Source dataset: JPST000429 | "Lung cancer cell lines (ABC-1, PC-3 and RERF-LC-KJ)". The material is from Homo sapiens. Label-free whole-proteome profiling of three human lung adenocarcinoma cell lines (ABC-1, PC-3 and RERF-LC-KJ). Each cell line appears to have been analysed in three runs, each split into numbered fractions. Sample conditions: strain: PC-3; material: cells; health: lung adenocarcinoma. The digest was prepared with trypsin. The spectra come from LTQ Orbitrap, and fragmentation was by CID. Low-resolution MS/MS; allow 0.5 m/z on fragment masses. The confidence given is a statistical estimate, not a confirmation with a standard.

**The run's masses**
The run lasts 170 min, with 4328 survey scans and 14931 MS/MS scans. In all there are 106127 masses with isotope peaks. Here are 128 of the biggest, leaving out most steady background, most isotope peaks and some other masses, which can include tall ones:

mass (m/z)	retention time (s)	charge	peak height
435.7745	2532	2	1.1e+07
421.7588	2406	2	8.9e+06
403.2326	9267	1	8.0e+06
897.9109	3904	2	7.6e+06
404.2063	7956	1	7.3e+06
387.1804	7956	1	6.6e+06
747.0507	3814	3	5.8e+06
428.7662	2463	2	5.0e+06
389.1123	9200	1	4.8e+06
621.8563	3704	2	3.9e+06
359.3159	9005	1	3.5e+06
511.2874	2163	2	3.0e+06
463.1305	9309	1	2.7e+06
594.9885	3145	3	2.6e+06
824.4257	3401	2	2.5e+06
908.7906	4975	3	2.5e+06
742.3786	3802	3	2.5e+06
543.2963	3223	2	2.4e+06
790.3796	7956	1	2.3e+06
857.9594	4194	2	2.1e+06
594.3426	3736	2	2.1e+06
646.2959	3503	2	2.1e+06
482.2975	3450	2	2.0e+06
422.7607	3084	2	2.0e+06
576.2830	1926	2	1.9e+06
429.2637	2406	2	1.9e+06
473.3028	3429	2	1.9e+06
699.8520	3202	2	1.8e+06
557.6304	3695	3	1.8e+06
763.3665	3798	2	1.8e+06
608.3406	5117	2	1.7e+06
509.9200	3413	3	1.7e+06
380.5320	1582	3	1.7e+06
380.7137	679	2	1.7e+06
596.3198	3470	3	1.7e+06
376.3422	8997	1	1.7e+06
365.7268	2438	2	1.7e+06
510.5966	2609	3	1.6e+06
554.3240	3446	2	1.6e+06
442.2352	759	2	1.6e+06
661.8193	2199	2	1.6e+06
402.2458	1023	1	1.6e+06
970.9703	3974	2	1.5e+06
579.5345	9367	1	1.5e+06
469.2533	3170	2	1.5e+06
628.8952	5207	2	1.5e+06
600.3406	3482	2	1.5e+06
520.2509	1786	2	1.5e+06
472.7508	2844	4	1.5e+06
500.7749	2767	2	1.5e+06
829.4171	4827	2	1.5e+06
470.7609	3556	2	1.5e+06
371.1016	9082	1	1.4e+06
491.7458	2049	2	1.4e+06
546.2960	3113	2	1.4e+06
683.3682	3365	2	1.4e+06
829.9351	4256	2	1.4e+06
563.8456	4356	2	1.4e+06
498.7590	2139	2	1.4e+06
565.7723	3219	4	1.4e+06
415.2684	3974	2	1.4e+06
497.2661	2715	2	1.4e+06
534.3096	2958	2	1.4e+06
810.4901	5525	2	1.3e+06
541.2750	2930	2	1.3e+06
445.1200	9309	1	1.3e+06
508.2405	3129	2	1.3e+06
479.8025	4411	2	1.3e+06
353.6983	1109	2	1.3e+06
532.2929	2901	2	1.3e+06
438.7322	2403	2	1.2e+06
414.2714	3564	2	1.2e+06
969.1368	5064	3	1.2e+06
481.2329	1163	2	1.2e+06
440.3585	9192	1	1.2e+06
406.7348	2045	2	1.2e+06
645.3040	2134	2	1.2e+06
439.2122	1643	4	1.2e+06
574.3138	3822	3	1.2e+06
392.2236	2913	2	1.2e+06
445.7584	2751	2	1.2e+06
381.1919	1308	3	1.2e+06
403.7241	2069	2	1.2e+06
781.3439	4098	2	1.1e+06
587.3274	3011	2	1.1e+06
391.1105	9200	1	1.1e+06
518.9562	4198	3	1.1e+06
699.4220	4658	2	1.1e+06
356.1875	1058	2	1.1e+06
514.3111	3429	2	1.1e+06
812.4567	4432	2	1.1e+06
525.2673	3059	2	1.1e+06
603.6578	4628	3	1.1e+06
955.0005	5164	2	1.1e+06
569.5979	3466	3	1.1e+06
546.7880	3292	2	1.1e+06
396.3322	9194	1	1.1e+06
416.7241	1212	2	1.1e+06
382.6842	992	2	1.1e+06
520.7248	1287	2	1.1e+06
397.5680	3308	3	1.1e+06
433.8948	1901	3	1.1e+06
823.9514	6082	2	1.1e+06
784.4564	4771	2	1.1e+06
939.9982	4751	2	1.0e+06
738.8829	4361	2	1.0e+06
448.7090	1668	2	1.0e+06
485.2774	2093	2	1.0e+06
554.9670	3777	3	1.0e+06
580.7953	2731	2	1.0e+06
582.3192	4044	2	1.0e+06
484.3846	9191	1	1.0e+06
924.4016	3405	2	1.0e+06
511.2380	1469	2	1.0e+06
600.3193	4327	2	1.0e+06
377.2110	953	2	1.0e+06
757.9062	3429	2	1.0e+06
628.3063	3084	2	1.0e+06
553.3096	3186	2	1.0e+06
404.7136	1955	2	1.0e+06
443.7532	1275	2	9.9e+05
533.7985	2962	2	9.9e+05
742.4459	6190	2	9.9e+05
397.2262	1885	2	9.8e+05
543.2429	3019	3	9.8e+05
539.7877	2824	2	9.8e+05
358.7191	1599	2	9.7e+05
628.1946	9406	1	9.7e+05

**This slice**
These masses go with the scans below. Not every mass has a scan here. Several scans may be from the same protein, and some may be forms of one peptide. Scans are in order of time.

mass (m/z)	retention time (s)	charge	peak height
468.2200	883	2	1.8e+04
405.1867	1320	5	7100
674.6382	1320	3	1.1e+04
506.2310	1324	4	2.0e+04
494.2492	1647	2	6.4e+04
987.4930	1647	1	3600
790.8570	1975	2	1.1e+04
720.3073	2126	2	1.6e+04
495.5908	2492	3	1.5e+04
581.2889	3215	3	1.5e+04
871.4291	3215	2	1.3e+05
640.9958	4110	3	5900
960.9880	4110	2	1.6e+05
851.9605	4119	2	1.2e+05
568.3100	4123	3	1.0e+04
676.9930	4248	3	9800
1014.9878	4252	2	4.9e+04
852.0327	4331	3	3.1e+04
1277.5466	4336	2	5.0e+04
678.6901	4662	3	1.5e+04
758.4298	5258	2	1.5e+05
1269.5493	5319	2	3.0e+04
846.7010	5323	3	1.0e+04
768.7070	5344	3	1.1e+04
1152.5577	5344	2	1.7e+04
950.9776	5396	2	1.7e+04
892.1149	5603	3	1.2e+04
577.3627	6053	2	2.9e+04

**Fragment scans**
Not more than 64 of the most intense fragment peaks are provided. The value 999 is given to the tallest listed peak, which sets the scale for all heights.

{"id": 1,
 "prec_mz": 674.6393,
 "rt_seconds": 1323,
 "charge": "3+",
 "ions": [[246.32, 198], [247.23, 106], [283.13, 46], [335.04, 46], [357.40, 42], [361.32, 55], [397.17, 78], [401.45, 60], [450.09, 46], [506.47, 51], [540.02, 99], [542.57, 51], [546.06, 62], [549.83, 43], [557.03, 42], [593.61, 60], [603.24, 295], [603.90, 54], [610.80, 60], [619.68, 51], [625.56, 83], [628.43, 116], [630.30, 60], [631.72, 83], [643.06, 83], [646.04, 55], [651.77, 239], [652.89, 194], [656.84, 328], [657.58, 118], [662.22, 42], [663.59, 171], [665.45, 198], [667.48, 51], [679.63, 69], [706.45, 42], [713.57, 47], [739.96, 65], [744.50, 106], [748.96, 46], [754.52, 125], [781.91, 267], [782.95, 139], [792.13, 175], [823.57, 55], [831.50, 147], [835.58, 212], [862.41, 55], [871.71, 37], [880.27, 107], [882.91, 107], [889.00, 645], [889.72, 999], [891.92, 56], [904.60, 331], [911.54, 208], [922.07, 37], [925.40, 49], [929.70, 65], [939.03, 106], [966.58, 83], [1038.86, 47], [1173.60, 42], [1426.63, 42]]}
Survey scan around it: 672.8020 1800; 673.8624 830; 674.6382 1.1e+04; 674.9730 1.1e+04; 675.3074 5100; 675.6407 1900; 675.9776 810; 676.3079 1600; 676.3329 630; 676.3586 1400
Labelled peaks:
m/z 246.32: y2
m/z 361.32: y3
m/z 911.54: y8
m/z 792.13: y14²⁺
m/z 835.58: y15²⁺
m/z 603.24: y16³⁺
m/z 925.40: b9
m/z 781.91: b14²⁺
m/z 831.50: b15²⁺
m/z 889.00: b16²⁺
m/z 628.43: y6-H2O
m/z 744.50: b13-H2O²⁺
m/z 880.27: b16-H2O²⁺ or b16-NH3²⁺
Best candidate: SQHSSSSSHWHQEGVDVK - 85%; else none of these - 15%
Protein: Endoplasmic reticulum aminopeptidase 1 (ERAP1, Q9NZ08)

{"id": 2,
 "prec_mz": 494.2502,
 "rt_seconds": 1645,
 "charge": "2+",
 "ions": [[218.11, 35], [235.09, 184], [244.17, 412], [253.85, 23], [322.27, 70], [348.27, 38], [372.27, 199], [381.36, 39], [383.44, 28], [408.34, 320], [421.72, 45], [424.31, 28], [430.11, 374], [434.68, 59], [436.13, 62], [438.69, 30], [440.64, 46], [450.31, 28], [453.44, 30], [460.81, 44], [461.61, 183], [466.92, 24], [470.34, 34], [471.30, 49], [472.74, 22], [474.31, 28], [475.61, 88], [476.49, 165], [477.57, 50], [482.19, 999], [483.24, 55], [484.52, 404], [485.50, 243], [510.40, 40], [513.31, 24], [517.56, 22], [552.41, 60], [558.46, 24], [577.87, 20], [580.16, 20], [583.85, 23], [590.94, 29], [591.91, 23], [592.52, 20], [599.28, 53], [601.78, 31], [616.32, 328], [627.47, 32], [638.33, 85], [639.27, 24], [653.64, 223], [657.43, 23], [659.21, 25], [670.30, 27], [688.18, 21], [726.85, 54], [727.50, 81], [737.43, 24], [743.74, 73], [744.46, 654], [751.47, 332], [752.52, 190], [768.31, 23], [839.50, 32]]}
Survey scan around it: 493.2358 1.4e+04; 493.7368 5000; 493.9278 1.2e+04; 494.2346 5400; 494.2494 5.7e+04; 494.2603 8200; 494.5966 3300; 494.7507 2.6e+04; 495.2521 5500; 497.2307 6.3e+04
Labelled peaks:
m/z 244.17: y2
m/z 372.27: y3
m/z 616.32: b6
m/z 744.46: b7
m/z 727.50: b7-NH3
Best candidate: VAM(+15.99)ANIQPQ - 98%
Protein: Vinculin (VCL, P18206)

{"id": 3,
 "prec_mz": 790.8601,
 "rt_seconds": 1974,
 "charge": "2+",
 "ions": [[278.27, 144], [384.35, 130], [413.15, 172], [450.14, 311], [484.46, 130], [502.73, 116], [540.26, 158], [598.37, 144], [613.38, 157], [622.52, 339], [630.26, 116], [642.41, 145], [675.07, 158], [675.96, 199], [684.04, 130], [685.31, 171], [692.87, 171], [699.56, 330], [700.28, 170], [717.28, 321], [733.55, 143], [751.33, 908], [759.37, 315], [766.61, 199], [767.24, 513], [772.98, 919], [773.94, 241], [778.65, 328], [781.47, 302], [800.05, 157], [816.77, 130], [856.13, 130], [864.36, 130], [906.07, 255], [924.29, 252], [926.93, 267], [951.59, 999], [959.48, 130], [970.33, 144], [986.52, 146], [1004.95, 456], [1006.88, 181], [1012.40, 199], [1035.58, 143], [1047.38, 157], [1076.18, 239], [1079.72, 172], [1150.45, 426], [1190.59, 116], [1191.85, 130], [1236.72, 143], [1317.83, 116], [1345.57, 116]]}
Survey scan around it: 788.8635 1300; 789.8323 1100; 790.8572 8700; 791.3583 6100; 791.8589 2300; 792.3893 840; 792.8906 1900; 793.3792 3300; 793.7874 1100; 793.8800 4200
Labelled peaks:
m/z 450.14: y3
m/z 622.52: y5
m/z 751.33: y6
m/z 864.36: y7
m/z 951.59: y8
m/z 1079.72: y9
m/z 540.26: y9²⁺
m/z 1150.45: y10
m/z 630.26: b6
m/z 717.28: b7
m/z 959.48: b9
m/z 413.15: b4-H2O
m/z 613.38: b6-NH3
m/z 700.28: b7-NH3
m/z 1012.40: b10-H2O
m/z 781.47: precursor-H2O²⁺
Best candidate: EATEAQSLEATC[+71.0371]EK - 90%
Protein: Melanoma inhibitory activity protein 2 (MIA2, Q96PC5) (or a close relative)

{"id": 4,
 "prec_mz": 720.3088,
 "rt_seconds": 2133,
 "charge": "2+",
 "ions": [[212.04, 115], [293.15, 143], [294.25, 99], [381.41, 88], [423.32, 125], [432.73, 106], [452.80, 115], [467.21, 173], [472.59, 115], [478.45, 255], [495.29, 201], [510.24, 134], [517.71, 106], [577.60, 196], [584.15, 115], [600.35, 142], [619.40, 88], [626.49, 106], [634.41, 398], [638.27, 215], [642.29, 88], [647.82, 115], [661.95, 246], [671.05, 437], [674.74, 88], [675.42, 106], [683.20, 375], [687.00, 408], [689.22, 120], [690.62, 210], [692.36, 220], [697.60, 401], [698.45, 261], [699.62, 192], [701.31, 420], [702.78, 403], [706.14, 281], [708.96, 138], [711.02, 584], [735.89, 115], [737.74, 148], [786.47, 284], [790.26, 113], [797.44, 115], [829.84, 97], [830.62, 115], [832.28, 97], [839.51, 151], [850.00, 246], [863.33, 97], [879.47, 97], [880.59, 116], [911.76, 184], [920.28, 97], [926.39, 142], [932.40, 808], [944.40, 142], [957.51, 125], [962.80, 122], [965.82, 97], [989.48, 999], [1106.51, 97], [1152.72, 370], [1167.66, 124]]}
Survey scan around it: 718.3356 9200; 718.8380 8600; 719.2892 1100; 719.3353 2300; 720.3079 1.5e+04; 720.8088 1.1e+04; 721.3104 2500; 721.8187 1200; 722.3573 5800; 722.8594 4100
Labelled peaks:
m/z 478.45: y3
m/z 932.40: y7
m/z 989.48: y8
m/z 1152.72: y9
m/z 634.41: y10²⁺
m/z 863.33: b8
m/z 423.32: a4
m/z 711.02: precursor-H2O²⁺
Best candidate: ATDYGPEEVC[+71.0371]ER - 90%
Protein: TSC22 domain family protein 2 (TSC22D2, O75157)

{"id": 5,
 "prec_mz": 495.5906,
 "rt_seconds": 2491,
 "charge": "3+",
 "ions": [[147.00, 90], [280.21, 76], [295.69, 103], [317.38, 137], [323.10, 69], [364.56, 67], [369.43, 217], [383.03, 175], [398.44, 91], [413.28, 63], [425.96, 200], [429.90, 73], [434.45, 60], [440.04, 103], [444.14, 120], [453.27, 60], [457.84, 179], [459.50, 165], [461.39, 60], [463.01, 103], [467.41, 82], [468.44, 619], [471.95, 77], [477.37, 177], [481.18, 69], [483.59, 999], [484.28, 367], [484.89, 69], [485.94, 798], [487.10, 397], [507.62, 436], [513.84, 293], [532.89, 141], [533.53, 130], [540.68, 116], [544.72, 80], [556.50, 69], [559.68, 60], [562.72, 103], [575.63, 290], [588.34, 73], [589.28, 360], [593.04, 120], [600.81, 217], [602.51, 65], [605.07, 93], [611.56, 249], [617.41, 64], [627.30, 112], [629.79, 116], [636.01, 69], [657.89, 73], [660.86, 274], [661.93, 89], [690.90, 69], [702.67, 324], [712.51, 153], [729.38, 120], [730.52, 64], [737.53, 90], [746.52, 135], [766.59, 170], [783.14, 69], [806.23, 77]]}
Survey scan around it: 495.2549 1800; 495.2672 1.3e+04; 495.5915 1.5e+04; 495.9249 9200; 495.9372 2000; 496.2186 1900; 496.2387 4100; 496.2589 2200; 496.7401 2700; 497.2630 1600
Labelled peaks: no assignments
Best candidate: no confident match

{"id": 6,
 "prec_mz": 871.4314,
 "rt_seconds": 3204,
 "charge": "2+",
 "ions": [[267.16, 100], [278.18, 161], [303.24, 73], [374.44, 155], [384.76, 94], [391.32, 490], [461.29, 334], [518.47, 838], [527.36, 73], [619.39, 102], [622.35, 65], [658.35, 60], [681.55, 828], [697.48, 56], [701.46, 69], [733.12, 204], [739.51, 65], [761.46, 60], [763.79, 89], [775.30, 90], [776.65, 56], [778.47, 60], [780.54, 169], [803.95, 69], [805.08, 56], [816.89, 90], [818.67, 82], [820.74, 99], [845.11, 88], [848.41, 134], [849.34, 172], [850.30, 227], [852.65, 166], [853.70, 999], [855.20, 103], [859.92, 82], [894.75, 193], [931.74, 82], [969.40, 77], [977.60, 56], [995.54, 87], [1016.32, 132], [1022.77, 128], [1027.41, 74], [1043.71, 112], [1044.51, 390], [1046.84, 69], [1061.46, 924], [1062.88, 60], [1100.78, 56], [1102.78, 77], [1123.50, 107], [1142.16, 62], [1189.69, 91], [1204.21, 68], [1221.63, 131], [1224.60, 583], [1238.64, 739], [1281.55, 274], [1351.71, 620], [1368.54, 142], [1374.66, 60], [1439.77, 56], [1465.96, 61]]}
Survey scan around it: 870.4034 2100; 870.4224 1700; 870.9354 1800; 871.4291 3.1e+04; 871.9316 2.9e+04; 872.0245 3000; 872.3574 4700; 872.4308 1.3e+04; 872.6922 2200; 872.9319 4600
Labelled peaks:
m/z 303.24: y2
m/z 374.44: y3
m/z 461.29: y4
m/z 518.47: y5
m/z 681.55: y6
m/z 780.54: y7
m/z 894.75: y8
m/z 995.54: y9
m/z 1123.50: y10
m/z 1238.64: y11
m/z 1351.71: y12
m/z 733.12: y13²⁺
m/z 278.18: b2
m/z 391.32: b3
m/z 619.39: b5
m/z 848.41: b7
m/z 1061.46: b9
m/z 1224.60: b10
m/z 1281.55: b11
m/z 1368.54: b12
m/z 1439.77: b13
m/z 977.60: y9-H2O
m/z 1221.63: y11-NH3
m/z 1043.71: b9-H2O
m/z 1044.51: b9-NH3
Best candidate: NYILDQTNVYGSAQR - 99%
Protein: Heterogeneous nuclear ribonucleoprotein U-like protein 1 (HNRNPUL1, Q9BUJ2)

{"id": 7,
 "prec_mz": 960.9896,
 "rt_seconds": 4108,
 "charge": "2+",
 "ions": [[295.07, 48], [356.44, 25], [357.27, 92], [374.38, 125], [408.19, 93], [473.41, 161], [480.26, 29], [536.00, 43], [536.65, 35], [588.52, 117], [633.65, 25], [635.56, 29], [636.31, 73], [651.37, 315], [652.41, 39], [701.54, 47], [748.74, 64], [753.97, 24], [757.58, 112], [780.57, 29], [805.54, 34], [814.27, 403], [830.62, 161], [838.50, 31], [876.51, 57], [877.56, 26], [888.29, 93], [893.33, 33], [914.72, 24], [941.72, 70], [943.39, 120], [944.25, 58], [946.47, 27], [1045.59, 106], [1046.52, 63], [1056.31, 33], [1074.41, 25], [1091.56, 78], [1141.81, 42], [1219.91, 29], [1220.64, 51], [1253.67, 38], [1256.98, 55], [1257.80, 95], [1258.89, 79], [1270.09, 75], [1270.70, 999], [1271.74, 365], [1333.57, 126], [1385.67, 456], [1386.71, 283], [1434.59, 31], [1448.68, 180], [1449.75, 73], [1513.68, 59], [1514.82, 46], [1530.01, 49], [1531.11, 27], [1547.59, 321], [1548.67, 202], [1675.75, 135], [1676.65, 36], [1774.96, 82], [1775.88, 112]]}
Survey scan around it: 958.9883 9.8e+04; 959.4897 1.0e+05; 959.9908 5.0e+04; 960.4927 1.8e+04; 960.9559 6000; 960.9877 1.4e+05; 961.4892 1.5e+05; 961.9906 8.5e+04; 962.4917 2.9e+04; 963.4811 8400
Labelled peaks:
m/z 374.38: y3
m/z 473.41: y4
m/z 588.52: y5
m/z 701.54: y6
m/z 830.62: y7
m/z 1045.59: y9
m/z 1270.70: y11
m/z 1385.67: y12
m/z 1513.68: y13
m/z 757.58: y13²⁺
m/z 814.27: y14²⁺
m/z 295.07: b2
m/z 408.19: b3
m/z 651.37: b5
m/z 876.51: b7
m/z 1091.56: b9
m/z 1220.64: b10
m/z 1333.57: b11
m/z 1448.68: b12
m/z 1547.59: b13
m/z 1675.75: b14
m/z 1774.96: b15
m/z 357.27: y3-NH3
m/z 1253.67: y11-NH3
m/z 946.47: b8-NH3
m/z 1074.41: b9-NH3
m/z 652.41: b5 isotope
m/z 877.56: b7 isotope
m/z 1046.52: y9 isotope
m/z 1271.74: y11 isotope
m/z 1386.71: y12 isotope
m/z 1449.75: b12 isotope
m/z 1514.82: y13 isotope
m/z 1548.67: b13 isotope
m/z 1676.65: b14 isotope
Best candidate: FFLQDPQSQELDVQVK - 99%
Protein: Extended synaptotagmin-1 (ESYT1, Q9BSJ8)

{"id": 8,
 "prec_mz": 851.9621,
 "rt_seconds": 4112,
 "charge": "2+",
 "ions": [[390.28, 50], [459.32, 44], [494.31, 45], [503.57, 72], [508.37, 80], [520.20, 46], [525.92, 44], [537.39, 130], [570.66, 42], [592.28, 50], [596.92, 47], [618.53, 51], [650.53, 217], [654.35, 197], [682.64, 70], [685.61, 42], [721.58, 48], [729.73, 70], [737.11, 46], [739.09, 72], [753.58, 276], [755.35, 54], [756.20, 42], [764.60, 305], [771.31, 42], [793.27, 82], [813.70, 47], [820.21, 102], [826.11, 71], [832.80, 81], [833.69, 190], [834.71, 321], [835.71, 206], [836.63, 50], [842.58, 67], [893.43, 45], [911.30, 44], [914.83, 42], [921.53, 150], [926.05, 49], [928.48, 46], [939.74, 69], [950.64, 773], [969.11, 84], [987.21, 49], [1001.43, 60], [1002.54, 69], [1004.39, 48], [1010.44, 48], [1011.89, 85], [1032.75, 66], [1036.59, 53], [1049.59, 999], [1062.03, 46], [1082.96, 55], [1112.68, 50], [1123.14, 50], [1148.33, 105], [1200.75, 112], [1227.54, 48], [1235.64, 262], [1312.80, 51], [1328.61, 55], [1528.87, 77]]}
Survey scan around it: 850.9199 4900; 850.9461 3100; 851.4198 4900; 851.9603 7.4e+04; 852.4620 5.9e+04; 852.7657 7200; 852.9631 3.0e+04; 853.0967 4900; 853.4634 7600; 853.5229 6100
Labelled peaks:
m/z 503.57: y4
m/z 650.53: y5
m/z 764.60: y6
m/z 950.64: y8
m/z 1049.59: y9
m/z 1235.64: y11
m/z 618.53: y11²⁺
m/z 682.64: y12²⁺
m/z 739.09: y13²⁺
m/z 654.35: b6
m/z 753.58: b7
m/z 939.74: b9
m/z 1200.75: b11
m/z 1528.87: b14
m/z 537.39: b5-H2O
m/z 921.53: b9-H2O
m/z 1036.59: b10-NH3
Best candidate: LLLQSVVDANM(+15.99)NTLR - 99%
Protein: Beta-mannosidase (MANBA, O00462)

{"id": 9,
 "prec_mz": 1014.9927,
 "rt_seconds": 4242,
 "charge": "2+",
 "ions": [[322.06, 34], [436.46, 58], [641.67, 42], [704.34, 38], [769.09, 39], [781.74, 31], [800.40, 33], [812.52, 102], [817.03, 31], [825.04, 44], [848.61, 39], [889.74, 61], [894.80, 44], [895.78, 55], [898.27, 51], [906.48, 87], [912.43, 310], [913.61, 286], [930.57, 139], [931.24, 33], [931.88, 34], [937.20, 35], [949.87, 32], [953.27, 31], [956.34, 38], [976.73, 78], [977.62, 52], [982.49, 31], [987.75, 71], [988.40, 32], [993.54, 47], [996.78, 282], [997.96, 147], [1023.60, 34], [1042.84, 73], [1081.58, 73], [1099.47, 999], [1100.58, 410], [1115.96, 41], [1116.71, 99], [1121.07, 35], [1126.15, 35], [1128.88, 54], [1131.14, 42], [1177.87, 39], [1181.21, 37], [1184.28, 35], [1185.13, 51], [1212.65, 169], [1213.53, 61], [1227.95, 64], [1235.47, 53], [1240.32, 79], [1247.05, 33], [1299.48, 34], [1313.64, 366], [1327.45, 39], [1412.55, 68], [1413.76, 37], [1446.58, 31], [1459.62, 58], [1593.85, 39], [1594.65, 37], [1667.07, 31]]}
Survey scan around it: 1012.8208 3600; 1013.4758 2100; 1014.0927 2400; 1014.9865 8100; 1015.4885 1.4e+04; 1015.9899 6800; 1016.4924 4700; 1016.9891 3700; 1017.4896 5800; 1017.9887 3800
Labelled peaks:
m/z 436.46: y3
m/z 812.52: y6
m/z 1099.47: y9
m/z 1212.65: y10
m/z 1313.64: y11
m/z 930.57: b8
m/z 987.75: b9
m/z 1116.71: b10
m/z 1593.85: b14
m/z 1081.58: y9-H2O
m/z 800.40: b7-NH3
m/z 1100.58: y9 isotope
m/z 1213.53: y10 isotope
m/z 1594.65: b14 isotope
Best candidate: ILFNEVTIGETDNM(+15.99)FNR - 99%
Protein: Beta-mannosidase (MANBA, O00462)

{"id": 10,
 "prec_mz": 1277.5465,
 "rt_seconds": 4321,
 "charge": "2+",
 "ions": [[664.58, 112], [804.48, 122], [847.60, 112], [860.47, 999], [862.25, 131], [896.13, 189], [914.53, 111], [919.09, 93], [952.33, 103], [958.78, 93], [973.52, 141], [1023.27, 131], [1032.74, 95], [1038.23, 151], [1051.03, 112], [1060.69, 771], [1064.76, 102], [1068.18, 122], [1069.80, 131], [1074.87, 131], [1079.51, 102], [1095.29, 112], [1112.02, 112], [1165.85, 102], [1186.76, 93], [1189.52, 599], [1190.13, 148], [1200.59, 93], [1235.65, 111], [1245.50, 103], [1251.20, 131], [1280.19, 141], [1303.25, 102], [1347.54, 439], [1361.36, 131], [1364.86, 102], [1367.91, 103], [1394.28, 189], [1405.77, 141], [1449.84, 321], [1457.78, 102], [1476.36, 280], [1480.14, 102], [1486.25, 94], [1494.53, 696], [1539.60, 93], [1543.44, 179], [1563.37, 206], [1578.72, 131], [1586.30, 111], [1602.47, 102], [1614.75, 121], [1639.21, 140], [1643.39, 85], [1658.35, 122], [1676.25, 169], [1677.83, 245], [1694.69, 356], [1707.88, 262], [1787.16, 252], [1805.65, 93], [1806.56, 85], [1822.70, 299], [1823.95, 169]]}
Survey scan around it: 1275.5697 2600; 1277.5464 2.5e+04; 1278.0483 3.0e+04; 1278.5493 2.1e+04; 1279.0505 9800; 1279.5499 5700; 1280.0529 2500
Labelled peaks:
m/z 860.47: y7
m/z 973.52: y8
m/z 1060.69: y9
m/z 1189.52: y10
m/z 1449.84: y12
m/z 1578.72: y13
m/z 1707.88: y14
m/z 1822.70: y15
m/z 1069.80: y18²⁺
m/z 1494.53: b13
m/z 1694.69: b15
m/z 1347.54: b12-H2O
m/z 1805.65: b16-H2O
m/z 1806.56: b16-H2O isotope
Best candidate: ATEDGEEDEEM(+15.99)IESIENLEDLK - 90%
Protein: DNA replication licensing factor MCM2 (MCM2, P49736)

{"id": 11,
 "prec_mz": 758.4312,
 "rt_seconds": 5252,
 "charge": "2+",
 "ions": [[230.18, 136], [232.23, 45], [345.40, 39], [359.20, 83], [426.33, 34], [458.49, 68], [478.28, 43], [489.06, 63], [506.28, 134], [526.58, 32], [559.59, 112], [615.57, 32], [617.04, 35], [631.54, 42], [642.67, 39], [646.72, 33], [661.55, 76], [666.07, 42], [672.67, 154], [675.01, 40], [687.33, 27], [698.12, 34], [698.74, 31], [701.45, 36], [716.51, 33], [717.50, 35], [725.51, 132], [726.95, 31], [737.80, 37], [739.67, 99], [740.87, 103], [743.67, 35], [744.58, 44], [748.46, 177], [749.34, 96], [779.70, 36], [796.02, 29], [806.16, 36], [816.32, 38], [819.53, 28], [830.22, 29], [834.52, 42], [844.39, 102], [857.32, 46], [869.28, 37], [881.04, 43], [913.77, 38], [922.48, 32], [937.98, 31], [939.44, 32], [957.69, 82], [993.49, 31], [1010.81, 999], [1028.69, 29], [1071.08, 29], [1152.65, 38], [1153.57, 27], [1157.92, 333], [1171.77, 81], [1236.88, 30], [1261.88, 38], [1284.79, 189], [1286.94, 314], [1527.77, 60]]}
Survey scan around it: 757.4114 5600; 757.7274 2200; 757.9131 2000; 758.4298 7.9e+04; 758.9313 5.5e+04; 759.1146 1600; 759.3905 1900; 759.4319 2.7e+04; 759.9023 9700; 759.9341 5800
Labelled peaks:
m/z 232.23: y2
m/z 345.40: y3
m/z 458.49: y4
m/z 559.59: y5
m/z 672.67: y6
m/z 913.77: y8
m/z 1010.81: y9
m/z 1157.92: y10
m/z 1286.94: y11
m/z 230.18: b2
m/z 359.20: b3
m/z 506.28: b4
m/z 844.39: b7
m/z 957.69: b8
m/z 1171.77: b10
m/z 1284.79: b11
m/z 478.28: a4
Best candidate: TQEFPQILTLIGR - 99%
Protein: Endoplasmic reticulum aminopeptidase 1 (ERAP1, Q9NZ08)

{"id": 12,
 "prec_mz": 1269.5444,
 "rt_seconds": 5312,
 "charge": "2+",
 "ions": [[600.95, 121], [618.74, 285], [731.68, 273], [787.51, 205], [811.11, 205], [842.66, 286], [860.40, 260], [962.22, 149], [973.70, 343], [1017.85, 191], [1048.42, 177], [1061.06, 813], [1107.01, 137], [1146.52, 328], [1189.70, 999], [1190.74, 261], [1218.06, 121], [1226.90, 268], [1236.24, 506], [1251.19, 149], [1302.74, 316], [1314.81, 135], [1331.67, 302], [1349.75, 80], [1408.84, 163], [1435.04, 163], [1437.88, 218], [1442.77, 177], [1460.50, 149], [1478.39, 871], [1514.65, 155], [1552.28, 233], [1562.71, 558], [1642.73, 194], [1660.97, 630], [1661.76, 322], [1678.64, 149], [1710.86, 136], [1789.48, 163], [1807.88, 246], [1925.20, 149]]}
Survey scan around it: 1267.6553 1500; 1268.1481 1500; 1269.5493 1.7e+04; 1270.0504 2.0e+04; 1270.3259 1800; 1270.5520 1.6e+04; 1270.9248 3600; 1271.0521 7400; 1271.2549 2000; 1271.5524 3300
Against scan 10, this peptide measures about 16.00 Da lighter. Shared peaks include scan 10's y7, y8 and y10. Moved by the same mass: scan 10's b13 to 1478.39, b15 to 1678.64, y13 to 1562.71.
Labelled peaks:
m/z 731.68: y6
m/z 860.40: y7
m/z 973.70: y8
m/z 1189.70: y10
m/z 1302.74: y11
m/z 1562.71: y13
m/z 1236.24: b11
m/z 1349.75: b12
m/z 1478.39: b13
m/z 1678.64: b15
m/z 1807.88: b16
m/z 1331.67: b12-H2O
m/z 1460.50: b13-H2O
m/z 1190.74: y10 isotope
Best candidate: ATEDGEEDEEMIESIENLEDLK - 90%
Protein: DNA replication licensing factor MCM2 (MCM2, P49736)

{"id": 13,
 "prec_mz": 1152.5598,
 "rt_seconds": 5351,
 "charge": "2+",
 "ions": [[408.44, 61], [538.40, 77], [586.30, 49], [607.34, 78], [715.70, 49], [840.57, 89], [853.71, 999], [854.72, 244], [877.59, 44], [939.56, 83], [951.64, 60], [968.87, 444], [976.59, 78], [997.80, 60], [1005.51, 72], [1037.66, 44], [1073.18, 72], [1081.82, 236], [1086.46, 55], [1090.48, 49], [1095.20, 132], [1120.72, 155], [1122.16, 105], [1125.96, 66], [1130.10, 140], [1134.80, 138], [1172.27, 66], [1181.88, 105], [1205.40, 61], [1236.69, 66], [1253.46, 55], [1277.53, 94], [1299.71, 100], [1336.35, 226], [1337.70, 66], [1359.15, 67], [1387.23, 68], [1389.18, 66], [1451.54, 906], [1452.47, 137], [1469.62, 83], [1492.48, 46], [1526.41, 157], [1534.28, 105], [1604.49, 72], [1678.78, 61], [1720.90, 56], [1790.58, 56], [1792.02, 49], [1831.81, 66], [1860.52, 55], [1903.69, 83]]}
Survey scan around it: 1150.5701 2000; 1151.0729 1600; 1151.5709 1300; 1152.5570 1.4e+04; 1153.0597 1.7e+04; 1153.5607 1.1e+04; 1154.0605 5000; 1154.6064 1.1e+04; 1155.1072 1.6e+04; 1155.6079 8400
Labelled peaks:
m/z 853.71: y7
m/z 968.87: y8
m/z 1081.82: y9
m/z 1299.71: y11
m/z 1005.51: b9
m/z 1336.35: b12
m/z 1451.54: b13
m/z 1790.58: b16
m/z 1903.69: b17
m/z 951.64: y8-NH3
m/z 1134.80: y10-H2O
m/z 1205.40: b11-H2O
m/z 854.72: y7 isotope
m/z 1452.47: b13 isotope
Best candidate: GEASEDLC[+71.0371]EM[+15.9949]ALDPELLLLR - 90%
Protein: Cell cycle and apoptosis regulator protein 2 (CCAR2, Q8N163)

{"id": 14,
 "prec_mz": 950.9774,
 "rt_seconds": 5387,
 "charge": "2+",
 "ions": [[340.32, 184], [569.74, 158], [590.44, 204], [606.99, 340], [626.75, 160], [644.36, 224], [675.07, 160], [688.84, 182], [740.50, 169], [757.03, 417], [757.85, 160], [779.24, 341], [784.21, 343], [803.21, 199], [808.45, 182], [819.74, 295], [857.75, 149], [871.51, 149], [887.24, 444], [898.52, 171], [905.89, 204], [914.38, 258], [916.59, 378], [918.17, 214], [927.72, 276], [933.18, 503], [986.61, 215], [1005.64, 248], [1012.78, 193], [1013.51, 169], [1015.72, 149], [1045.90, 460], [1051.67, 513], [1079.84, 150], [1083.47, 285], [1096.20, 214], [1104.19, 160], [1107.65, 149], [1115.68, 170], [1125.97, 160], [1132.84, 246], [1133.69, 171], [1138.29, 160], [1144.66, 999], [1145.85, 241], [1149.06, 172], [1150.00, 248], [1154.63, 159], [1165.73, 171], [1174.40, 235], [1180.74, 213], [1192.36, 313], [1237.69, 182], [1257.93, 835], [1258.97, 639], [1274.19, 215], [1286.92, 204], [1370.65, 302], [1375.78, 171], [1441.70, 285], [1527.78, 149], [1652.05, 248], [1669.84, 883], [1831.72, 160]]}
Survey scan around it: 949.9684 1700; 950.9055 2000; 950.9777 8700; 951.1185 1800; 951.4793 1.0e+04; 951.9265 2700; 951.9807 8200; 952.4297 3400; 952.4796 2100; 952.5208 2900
Labelled peaks:
m/z 916.59: y8
m/z 1045.90: y9
m/z 1144.66: y10
m/z 1257.93: y11
m/z 1370.65: y12
m/z 644.36: b6
m/z 1441.70: b13
m/z 1669.84: b15
m/z 898.52: y8-H2O
m/z 740.50: b7-NH3
m/z 1083.47: b10-NH3
m/z 1145.85: y10 isotope
m/z 1258.97: y11 isotope
Best candidate: TDEQGLIVEDLVEEVGR - 99%
Protein: Ras GTPase-activating protein 1 (RASA1, P20936)

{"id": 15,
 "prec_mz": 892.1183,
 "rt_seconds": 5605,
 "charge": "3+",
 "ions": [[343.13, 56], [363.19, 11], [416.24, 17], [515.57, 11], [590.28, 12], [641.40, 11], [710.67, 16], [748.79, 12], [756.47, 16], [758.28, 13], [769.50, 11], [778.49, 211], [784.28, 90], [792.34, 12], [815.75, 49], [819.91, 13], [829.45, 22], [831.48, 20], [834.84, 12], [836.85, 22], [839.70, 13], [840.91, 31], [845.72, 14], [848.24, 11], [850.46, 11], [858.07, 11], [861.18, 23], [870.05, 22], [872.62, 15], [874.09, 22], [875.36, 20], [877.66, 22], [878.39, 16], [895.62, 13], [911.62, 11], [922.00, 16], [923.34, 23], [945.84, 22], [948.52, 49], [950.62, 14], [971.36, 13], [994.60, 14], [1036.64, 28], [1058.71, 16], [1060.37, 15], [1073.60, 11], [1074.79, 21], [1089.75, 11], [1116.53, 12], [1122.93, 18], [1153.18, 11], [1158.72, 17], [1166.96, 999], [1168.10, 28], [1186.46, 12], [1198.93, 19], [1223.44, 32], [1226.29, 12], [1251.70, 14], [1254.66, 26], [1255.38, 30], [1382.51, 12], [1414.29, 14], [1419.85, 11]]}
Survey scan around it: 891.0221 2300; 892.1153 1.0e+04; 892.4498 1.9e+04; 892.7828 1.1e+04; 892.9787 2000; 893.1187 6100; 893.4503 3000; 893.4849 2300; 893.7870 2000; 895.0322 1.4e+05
Labelled peaks:
m/z 923.34: y8
m/z 840.91: y15²⁺
m/z 343.13: b6²⁺
m/z 829.45: b8
m/z 875.36: b16²⁺
m/z 784.28: y14-NH3²⁺
Best candidate: VARDRSSGYPLTIEGFAYLWSGAR selected as M+2 - 45%; else none of these - 55%
Protein: Heterogeneous nuclear ribonucleoprotein U-like protein 1 (HNRNPUL1, Q9BUJ2), if the peptide is right

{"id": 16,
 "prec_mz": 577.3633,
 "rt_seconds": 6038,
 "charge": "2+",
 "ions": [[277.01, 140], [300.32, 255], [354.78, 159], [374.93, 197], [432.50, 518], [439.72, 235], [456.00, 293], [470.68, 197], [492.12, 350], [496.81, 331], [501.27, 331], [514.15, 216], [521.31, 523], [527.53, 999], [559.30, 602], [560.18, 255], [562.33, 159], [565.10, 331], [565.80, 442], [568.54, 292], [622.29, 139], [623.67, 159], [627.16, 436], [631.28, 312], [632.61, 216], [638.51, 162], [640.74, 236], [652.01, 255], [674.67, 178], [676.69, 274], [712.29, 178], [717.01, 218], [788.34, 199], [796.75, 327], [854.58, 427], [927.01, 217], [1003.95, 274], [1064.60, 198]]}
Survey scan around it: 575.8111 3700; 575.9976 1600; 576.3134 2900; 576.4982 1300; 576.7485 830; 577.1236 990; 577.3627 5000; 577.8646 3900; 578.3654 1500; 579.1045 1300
Labelled peaks:
m/z 300.32: y3
m/z 514.15: y5
m/z 627.16: y6
m/z 527.53: b6
m/z 854.58: b9
m/z 1064.60: b11
m/z 622.29: b7-H2O
m/z 568.54: precursor-H2O²⁺
Best candidate: ALTLGALTLPLA - 70%; else none of these - 30%
Protein: Extended synaptotagmin-1 (ESYT1, Q9BSJ8), if the peptide is right

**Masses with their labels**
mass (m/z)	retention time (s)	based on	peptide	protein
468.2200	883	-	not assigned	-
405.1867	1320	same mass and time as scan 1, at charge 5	SQHSSSSSHWHQEGVDVK	ERAP1
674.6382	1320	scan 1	SQHSSSSSHWHQEGVDVK	ERAP1
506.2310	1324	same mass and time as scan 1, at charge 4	SQHSSSSSHWHQEGVDVK	ERAP1
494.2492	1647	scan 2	VAM(+15.99)ANIQPQ	VCL
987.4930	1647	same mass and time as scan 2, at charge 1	VAM(+15.99)ANIQPQ	VCL
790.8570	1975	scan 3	EATEAQSLEATC[+71.0371]EK	MIA2 (or a close relative)
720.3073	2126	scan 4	ATDYGPEEVC[+71.0371]ER	TSC22D2
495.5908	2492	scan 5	not assigned	-
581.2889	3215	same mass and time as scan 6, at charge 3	NYILDQTNVYGSAQR	HNRNPUL1
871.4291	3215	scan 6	NYILDQTNVYGSAQR	HNRNPUL1
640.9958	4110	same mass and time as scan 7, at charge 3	FFLQDPQSQELDVQVK	ESYT1
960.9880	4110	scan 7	FFLQDPQSQELDVQVK	ESYT1
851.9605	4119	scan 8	LLLQSVVDANM(+15.99)NTLR	MANBA
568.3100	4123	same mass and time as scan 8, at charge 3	LLLQSVVDANM(+15.99)NTLR	MANBA
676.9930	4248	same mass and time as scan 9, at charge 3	ILFNEVTIGETDNM(+15.99)FNR	MANBA
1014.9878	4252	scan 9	ILFNEVTIGETDNM(+15.99)FNR	MANBA
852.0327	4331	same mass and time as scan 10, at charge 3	ATEDGEEDEEM(+15.99)IESIENLEDLK	MCM2
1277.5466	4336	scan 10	ATEDGEEDEEM(+15.99)IESIENLEDLK	MCM2
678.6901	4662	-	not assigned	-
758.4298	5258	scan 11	TQEFPQILTLIGR	ERAP1
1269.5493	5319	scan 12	ATEDGEEDEEMIESIENLEDLK	MCM2
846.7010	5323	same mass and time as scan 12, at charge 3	ATEDGEEDEEMIESIENLEDLK	MCM2
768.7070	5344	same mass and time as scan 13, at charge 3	GEASEDLC[+71.0371]EM[+15.9949]ALDPELLLLR	CCAR2
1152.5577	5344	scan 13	GEASEDLC[+71.0371]EM[+15.9949]ALDPELLLLR	CCAR2
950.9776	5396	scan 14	TDEQGLIVEDLVEEVGR	RASA1
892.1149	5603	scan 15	VARDRSSGYPLTIEGFAYLWSGAR selected as M+2 (only a guess)	HNRNPUL1, if the peptide is right
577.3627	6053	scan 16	ALTLGALTLPLA (uncertain)	ESYT1, if the peptide is right

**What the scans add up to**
- Scans 1 and 11: 2 peptides of Endoplasmic reticulum aminopeptidase 1 (ERAP1, Q9NZ08). These scans cover residues 501-518 and 829-841 of its 941 residues.
- Scans 8 and 9: 2 peptides of Beta-mannosidase (MANBA, O00462). These scans cover residues 109-125 and 374-388 of its 879 residues.